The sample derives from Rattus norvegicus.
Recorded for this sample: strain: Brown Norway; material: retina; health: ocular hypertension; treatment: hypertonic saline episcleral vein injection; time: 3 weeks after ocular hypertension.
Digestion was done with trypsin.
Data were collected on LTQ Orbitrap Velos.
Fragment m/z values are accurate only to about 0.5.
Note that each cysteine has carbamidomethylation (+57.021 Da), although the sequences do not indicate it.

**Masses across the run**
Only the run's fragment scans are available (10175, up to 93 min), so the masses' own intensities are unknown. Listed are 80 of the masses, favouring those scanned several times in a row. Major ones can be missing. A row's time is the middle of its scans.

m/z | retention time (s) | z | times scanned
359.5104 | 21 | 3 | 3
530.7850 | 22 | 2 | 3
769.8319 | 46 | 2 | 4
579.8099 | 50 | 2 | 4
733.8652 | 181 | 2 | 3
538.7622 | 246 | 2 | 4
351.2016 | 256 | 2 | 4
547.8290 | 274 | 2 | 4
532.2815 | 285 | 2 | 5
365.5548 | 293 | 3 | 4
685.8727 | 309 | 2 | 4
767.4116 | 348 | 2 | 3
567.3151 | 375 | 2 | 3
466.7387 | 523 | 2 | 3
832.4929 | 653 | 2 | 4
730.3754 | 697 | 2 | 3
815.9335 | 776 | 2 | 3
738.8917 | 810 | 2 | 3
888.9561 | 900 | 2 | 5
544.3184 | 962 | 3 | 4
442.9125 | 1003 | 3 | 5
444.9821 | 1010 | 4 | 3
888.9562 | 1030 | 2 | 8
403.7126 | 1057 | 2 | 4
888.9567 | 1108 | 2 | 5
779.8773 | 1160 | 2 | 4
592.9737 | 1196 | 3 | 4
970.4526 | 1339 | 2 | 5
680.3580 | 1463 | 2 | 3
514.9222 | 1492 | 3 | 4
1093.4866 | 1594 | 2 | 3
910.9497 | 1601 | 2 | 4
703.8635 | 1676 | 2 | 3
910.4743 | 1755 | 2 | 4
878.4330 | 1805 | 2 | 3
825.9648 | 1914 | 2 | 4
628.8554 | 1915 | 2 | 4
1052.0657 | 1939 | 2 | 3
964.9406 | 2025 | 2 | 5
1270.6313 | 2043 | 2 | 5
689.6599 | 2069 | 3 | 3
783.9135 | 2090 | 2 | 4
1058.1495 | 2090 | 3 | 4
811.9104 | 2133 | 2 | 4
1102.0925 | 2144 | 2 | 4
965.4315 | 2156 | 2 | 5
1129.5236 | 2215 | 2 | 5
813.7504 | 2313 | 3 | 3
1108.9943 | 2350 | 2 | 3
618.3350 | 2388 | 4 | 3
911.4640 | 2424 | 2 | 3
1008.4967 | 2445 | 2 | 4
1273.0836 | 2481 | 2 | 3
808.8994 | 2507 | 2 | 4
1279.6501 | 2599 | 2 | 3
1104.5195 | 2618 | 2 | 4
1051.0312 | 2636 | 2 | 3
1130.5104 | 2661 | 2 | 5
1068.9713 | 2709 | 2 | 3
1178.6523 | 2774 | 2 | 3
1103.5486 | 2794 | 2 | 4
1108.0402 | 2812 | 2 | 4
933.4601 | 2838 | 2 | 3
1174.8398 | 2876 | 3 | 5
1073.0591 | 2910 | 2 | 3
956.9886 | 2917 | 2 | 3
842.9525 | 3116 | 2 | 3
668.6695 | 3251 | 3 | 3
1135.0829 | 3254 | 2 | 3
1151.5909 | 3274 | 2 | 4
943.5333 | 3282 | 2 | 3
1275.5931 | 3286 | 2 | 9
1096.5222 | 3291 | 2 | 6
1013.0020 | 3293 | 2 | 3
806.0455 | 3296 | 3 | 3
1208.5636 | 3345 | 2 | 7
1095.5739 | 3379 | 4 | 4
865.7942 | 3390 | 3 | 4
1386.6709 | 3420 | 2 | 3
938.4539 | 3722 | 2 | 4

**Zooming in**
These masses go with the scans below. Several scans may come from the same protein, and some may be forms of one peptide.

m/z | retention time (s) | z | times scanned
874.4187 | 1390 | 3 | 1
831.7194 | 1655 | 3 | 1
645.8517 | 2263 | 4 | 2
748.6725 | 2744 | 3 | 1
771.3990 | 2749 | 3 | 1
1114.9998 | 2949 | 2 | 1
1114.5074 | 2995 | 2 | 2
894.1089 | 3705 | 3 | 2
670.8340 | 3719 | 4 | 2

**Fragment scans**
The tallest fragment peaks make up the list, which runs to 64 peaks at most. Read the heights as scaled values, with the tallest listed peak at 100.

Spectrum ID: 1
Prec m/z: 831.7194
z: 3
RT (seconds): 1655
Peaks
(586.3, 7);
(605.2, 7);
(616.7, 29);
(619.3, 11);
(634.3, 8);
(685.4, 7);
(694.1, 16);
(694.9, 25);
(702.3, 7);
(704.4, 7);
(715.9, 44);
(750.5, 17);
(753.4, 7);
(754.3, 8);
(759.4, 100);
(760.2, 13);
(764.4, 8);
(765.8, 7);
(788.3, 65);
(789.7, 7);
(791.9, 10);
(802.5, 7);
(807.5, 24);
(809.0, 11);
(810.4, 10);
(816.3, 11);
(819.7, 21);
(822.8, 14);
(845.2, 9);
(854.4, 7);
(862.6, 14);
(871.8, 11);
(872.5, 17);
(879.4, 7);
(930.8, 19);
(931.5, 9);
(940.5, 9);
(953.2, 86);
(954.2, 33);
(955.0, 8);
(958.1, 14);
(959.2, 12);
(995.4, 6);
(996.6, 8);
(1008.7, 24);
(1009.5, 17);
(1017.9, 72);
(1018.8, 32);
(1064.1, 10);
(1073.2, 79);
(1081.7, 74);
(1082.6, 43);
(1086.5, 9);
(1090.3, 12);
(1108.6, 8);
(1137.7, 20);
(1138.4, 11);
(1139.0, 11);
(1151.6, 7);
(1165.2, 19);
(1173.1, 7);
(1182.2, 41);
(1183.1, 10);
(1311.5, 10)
Peptide: MSIQEYELIHQDKEDEGCLR
Estimated confidence: almost certain, 99%
From: Phosducin (Pdc, P20942)
Labelled peaks: 634.3: y5, 694.1: y11++, 750.5: y12++, 871.8: y14++, 953.2: y15++, 1017.9: y16++, 1081.7: y17++, 1138.4: y18++, 759.4: y18+++, 788.3: y19+++, 930.8: b15++

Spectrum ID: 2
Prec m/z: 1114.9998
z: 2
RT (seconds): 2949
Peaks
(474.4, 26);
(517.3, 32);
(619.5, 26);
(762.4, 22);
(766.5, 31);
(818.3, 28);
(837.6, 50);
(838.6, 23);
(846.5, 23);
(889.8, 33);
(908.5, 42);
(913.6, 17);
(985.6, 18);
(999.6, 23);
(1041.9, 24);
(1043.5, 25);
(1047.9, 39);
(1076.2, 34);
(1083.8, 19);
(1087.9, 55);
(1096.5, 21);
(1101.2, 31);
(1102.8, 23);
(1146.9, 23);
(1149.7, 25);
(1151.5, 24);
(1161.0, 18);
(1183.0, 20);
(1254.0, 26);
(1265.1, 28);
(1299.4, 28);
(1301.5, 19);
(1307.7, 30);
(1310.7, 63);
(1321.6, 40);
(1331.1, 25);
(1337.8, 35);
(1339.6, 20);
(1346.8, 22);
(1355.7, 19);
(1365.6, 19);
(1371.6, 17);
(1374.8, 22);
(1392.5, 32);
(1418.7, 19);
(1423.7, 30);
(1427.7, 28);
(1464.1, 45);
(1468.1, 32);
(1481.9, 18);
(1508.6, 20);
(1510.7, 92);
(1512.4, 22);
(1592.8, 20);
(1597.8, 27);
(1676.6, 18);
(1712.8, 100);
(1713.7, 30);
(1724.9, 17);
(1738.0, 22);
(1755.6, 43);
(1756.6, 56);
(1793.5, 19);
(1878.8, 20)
Peptide: GCDALN(+0.98)SSLECLAAEYPMVK
Estimated confidence: almost certain, 99%
From: Phosducin (Pdc, P20942)
Labelled peaks: 474.4: y4, 766.5: y6, 837.6: y7, 908.5: y8, 1310.7: y11, 1423.7: y12, 1510.7: y13, 1597.8: y14, 1712.8: y15, 913.6: y16++, 517.3: b5, 1321.6: b12, 1392.5: b13, 1592.8: b15, 1755.6: b16, 1374.8: b13-H2O, 838.6: y7 M+1, 1713.7: y15 M+1, 1756.6: b16 M+1

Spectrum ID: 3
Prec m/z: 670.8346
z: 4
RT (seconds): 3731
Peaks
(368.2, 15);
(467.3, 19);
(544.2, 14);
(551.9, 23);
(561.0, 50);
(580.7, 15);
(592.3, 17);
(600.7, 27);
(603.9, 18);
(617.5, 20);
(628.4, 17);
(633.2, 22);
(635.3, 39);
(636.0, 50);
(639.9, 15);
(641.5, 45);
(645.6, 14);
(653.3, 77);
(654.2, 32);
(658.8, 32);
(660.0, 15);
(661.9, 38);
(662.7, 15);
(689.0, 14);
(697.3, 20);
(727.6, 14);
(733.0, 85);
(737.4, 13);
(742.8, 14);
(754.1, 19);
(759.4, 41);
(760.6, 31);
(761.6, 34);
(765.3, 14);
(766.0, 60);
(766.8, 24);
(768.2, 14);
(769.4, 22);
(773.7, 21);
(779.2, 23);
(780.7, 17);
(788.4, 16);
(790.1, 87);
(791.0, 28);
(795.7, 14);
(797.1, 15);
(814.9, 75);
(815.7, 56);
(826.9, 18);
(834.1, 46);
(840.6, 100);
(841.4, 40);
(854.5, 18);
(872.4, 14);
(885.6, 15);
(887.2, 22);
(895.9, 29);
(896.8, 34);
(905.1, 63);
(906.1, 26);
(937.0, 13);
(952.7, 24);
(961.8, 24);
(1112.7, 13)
Peptide: YGFVYELETGEQFLETIEKEQK
Estimated confidence: highly likely, 90%
From: Phosducin (Pdc, P20942)
Labelled peaks: 697.3: y11++, 761.6: y12++, 790.1: y13++, 840.6: y14++, 561.0: y14+++, 905.1: y15++, 603.9: y15+++, 961.8: y16++, 641.5: y16+++, 368.2: b3, 467.3: b4, 759.4: b6, 872.4: b7, 636.0: b11-H2O++

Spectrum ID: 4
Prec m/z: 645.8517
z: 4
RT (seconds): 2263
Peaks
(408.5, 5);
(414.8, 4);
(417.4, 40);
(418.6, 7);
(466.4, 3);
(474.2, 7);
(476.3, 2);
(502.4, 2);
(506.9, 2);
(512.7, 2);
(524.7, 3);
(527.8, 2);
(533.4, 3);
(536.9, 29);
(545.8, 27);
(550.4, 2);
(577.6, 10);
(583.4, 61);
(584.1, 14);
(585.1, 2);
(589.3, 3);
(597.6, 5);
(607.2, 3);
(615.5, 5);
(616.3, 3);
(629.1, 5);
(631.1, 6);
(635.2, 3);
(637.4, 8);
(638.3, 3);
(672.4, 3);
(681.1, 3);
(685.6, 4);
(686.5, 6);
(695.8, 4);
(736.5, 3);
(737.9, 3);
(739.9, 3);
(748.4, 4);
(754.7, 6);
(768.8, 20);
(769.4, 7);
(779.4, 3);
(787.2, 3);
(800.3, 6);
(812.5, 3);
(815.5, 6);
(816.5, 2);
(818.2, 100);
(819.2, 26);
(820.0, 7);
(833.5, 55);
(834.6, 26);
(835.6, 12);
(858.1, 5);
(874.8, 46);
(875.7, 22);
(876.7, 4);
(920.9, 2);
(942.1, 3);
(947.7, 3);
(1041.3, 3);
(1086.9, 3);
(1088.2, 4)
Peptide: IRASNTGAGDRFSSDVLPTLLVYK
Estimated confidence: highly likely, 90%
From: Phosducin (Pdc, P20942)
Labelled peaks: 736.5: y6, 833.5: y7, 417.4: y7++, 768.8: b15++, 818.2: b16++, 545.8: b16+++, 874.8: b17++, 583.4: b17+++, 815.5: y7-H2O, 834.6: y7 M+1

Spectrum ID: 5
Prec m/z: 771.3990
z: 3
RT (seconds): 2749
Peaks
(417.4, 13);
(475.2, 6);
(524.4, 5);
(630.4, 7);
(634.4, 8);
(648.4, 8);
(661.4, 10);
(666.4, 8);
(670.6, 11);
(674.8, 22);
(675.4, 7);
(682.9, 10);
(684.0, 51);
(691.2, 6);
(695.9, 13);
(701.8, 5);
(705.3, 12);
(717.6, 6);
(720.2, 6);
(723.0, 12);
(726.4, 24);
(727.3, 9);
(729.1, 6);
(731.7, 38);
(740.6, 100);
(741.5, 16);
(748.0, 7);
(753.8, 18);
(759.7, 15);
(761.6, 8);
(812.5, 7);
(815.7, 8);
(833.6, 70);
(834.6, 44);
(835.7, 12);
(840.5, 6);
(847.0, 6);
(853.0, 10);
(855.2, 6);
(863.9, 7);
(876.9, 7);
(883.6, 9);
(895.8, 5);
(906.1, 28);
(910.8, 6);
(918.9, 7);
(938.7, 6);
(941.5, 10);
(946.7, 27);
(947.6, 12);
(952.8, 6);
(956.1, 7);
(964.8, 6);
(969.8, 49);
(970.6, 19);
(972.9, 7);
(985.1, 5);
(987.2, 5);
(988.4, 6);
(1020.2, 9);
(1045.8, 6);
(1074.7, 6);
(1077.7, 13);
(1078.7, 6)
Peptide: ASN(+0.98)TGAGDRFSSDVLPTLLVYK
Estimated confidence: less likely, 25%
Lower-ranked matches: ASNTGAGDR(+0.98)FSSDVLPTLLVYK (less likely, 15%)
From: Phosducin (Pdc, P20942), if the peptide is right
Labelled peaks (top candidate): 833.6: y7, 417.4: y7++, 946.7: y8, 1045.8: y9, 941.5: y17++, 969.8: y18++, 1020.2: y19++, 1077.7: y20++, 634.4: b13++, 684.0: b14++, 740.6: b15++, 731.7: b15-H2O++, 834.6: y7 M+1, 947.6: y8 M+1

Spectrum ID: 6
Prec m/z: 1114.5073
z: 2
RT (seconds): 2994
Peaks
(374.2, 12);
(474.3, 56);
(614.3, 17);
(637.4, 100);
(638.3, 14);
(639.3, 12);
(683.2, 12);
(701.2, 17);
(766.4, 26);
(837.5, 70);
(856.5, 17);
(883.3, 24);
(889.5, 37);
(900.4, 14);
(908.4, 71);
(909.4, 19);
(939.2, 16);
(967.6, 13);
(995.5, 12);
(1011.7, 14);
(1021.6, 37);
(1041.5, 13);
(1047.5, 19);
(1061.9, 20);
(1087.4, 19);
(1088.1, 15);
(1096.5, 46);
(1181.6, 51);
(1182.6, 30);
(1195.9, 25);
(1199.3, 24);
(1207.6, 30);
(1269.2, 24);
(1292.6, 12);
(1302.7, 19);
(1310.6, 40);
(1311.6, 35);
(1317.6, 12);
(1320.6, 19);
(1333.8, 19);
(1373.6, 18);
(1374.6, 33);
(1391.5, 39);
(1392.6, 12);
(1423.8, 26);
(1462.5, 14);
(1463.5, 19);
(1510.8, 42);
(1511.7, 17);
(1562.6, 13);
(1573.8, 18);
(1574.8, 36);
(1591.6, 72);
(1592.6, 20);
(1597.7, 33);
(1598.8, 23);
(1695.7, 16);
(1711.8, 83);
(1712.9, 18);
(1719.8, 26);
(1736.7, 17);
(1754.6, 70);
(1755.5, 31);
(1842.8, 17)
Against scan 2, the neutral mass is about 0.99 Da lighter. Recurring here: that scan's y4, y6, y7, y8, y11, y12, y13 and y14.
Peptide: GCDALNSSLECLAAEYPMVK
Estimated confidence: almost certain, 99%
From: Phosducin (Pdc, P20942)
Labelled peaks: 474.3: y4, 637.4: y5, 766.4: y6, 837.5: y7, 908.4: y8, 1021.6: y9, 1181.6: y10, 1310.6: y11, 1423.8: y12, 1510.8: y13, 1597.7: y14, 1711.8: y15, 856.5: y15++, 1047.5: b10, 1207.6: b11, 1320.6: b12, 1391.5: b13, 1462.5: b14, 1591.6: b15, 1754.6: b16, 614.3: b6-NH3, 701.2: b7-NH3, 900.4: b9-H2O, 1373.6: b13-H2O, 1374.6: b13-NH3, 1573.8: b15-H2O, 1292.6: y11-H2O or a12, 638.3: y5 M+1, 909.4: y8 M+1, 1182.6: y10 M+1, 1311.6: y11 M+1, 1392.6: b13 M+1, 1511.7: y13 M+1, 1592.6: b15 M+1, 1598.8: y14 M+1, 1712.9: y15 M+1, 1755.5: b16 M+1

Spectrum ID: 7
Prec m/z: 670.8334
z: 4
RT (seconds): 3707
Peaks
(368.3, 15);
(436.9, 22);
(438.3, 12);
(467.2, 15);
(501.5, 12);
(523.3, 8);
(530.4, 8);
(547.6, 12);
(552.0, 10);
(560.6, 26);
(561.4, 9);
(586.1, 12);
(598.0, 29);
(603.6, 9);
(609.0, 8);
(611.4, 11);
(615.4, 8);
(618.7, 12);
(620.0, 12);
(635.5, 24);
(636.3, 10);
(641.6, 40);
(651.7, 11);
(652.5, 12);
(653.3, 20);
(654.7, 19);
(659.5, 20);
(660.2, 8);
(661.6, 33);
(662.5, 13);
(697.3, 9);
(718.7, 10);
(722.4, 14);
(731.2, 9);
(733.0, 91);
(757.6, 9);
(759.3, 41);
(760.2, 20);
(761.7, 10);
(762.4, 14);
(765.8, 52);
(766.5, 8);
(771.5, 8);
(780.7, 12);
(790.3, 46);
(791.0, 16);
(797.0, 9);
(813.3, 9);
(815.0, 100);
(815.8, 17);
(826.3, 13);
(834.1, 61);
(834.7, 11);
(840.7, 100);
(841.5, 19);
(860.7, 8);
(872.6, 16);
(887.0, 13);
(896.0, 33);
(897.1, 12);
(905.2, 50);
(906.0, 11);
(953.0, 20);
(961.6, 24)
The same precursor as scan 3 and at about the same time. Shared peaks include scan 3's b7, y11++, y12++, y13++, y14++, y15++, y16++ and y16+++.
Peptide: YGFVYELETGEQFLETIEKEQK
Estimated confidence: highly likely, 90%
From: Phosducin (Pdc, P20942)
Labelled peaks: 661.6: y5, 697.3: y11++, 761.7: y12++, 790.3: y13++, 840.7: y14++, 905.2: y15++, 961.6: y16++, 641.6: y16+++, 368.3: b3, 467.2: b4, 759.3: b6, 872.6: b7, 757.6: y6-NH3, 662.5: y5 M+1, 760.2: b6 M+1

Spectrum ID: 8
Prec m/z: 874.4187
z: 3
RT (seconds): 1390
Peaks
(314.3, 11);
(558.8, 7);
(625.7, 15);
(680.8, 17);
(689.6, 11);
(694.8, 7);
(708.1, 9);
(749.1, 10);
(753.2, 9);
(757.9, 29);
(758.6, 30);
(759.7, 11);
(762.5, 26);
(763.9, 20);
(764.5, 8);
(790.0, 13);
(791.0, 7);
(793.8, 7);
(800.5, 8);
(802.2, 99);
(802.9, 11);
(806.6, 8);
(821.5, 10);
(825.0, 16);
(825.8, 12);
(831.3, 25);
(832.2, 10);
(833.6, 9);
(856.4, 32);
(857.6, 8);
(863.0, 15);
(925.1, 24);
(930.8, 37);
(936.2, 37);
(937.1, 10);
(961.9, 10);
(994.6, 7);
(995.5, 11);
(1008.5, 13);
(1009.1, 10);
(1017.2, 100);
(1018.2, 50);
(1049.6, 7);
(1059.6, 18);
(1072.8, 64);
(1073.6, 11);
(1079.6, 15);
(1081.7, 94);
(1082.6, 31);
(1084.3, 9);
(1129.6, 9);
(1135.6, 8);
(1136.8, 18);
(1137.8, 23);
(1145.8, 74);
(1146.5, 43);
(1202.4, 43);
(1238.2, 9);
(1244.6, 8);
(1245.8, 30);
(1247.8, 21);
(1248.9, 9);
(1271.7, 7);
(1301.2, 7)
Against scan 1, the neutral mass is about 128.10 Da heavier. Shared peaks include scan 1's b15++. Moved by the same mass, divided by the ion's charge: scan 1's y5 to 762.5 (y6 here), y11++ to 757.9 (y12++ here), y15++ to 1017.2 (y16++ here), y16++ to 1081.7 (y17++ here), y17++ to 1145.8 (y18++ here).
Peptide: MSIQEYELIHQDKEDEGCLRK
Estimated confidence: almost certain, 99%
From: Phosducin (Pdc, P20942)
Labelled peaks: 762.5: y6, 625.7: y10++, 689.6: y11++, 757.9: y12++, 1017.2: y16++, 1081.7: y17++, 1145.8: y18++, 1202.4: y19++, 802.2: y19+++, 1245.8: y20++, 994.6: b8, 1244.6: b10, 930.8: b15++, 1238.2: b20++

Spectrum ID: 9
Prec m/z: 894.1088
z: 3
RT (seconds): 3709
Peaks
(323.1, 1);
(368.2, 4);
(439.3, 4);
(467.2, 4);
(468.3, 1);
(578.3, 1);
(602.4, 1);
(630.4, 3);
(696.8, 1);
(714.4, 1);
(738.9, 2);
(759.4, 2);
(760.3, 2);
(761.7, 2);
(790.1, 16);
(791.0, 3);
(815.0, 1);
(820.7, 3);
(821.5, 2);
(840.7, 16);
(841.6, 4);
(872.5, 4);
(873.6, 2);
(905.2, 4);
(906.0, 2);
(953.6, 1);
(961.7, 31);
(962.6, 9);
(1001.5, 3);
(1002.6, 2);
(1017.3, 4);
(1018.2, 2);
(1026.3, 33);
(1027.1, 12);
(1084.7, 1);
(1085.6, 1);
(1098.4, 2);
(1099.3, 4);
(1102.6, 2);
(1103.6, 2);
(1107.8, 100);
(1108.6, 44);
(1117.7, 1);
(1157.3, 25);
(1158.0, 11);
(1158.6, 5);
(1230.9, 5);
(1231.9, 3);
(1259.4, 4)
Same neutral mass as scan 7, in a different charge state and at about the same time. The peaks in common include scan 7's b3, b4, b6, b7, y13++, y14++, y15++ and y16++.
Peptide: YGFVYELETGEQFLETIEKEQK
Estimated confidence: almost certain, 99%
From: Phosducin (Pdc, P20942)
Labelled peaks: 790.1: y13++, 840.7: y14++, 905.2: y15++, 961.7: y16++, 1026.3: y17++, 1107.8: y18++, 1157.3: y19++, 1230.9: y20++, 1259.4: y21++, 368.2: b3, 467.2: b4, 630.4: b5, 759.4: b6, 872.5: b7, 1001.5: b8, 1102.6: b9, 439.3: a4, 468.3: b4 M+1, 873.6: b7 M+1, 1002.6: b8 M+1

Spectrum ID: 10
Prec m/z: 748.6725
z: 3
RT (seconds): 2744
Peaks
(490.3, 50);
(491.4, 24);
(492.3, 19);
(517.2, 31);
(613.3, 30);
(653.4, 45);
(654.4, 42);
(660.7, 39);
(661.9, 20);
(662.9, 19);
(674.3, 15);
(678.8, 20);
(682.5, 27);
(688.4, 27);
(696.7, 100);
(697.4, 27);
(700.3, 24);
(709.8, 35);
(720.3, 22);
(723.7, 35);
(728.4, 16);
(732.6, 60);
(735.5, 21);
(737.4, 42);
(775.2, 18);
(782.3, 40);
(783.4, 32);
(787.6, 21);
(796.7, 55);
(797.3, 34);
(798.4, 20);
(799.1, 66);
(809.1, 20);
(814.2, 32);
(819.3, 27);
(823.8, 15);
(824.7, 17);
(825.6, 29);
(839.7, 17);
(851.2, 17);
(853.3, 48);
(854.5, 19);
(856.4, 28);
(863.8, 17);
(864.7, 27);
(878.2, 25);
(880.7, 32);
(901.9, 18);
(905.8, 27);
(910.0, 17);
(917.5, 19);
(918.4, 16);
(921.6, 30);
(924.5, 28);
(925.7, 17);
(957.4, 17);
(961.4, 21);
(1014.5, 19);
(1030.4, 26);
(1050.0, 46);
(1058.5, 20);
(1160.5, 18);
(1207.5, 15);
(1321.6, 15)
Relative to scan 6, the neutral mass is about 16.00 Da heavier. Recurring here: that scan's b11. Moved by the same mass: scan 6's y4 to 490.3, y5 to 653.4, y6 to 782.3, y7 to 853.3, y8 to 924.5.
Peptide: GCDALNSSLECLAAEYPM(+15.99)VK
Estimated confidence: highly likely, 90%
From: Phosducin (Pdc, P20942)
Labelled peaks: 490.3: y4, 653.4: y5, 782.3: y6, 853.3: y7, 924.5: y8, 720.3: y12++, 864.7: y15++, 517.2: b5, 1207.5: b11, 660.7: b12++, 696.7: b13++, 796.7: b15++, 878.2: b16++, 613.3: b6-H2O, 700.3: b7-H2O, 917.5: b17-H2O++, 925.7: y8 M+1

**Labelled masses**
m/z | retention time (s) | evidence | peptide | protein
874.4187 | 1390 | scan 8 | MSIQEYELIHQDKEDEGCLRK | Pdc
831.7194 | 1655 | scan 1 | MSIQEYELIHQDKEDEGCLR | Pdc
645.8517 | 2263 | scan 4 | IRASNTGAGDRFSSDVLPTLLVYK | Pdc
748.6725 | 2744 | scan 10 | GCDALNSSLECLAAEYPM(+15.99)VK | Pdc
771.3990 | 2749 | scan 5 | ASN(+0.98)TGAGDRFSSDVLPTLLVYK (only a guess) | Pdc, if the peptide is right
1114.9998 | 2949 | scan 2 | GCDALN(+0.98)SSLECLAAEYPMVK | Pdc
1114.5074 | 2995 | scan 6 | GCDALNSSLECLAAEYPMVK | Pdc
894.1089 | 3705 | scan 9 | YGFVYELETGEQFLETIEKEQK | Pdc
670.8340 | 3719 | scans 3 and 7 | YGFVYELETGEQFLETIEKEQK | Pdc

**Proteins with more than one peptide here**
- Scans 1, 2, 3, 4, 6, 7, 8, 9 and 10: 5 peptides of Phosducin (Pdc, P20942). These scans cover residues 72-92, 111-132, 147-166 and 170-193 of its 246 residues. Scan 5 may belong here too.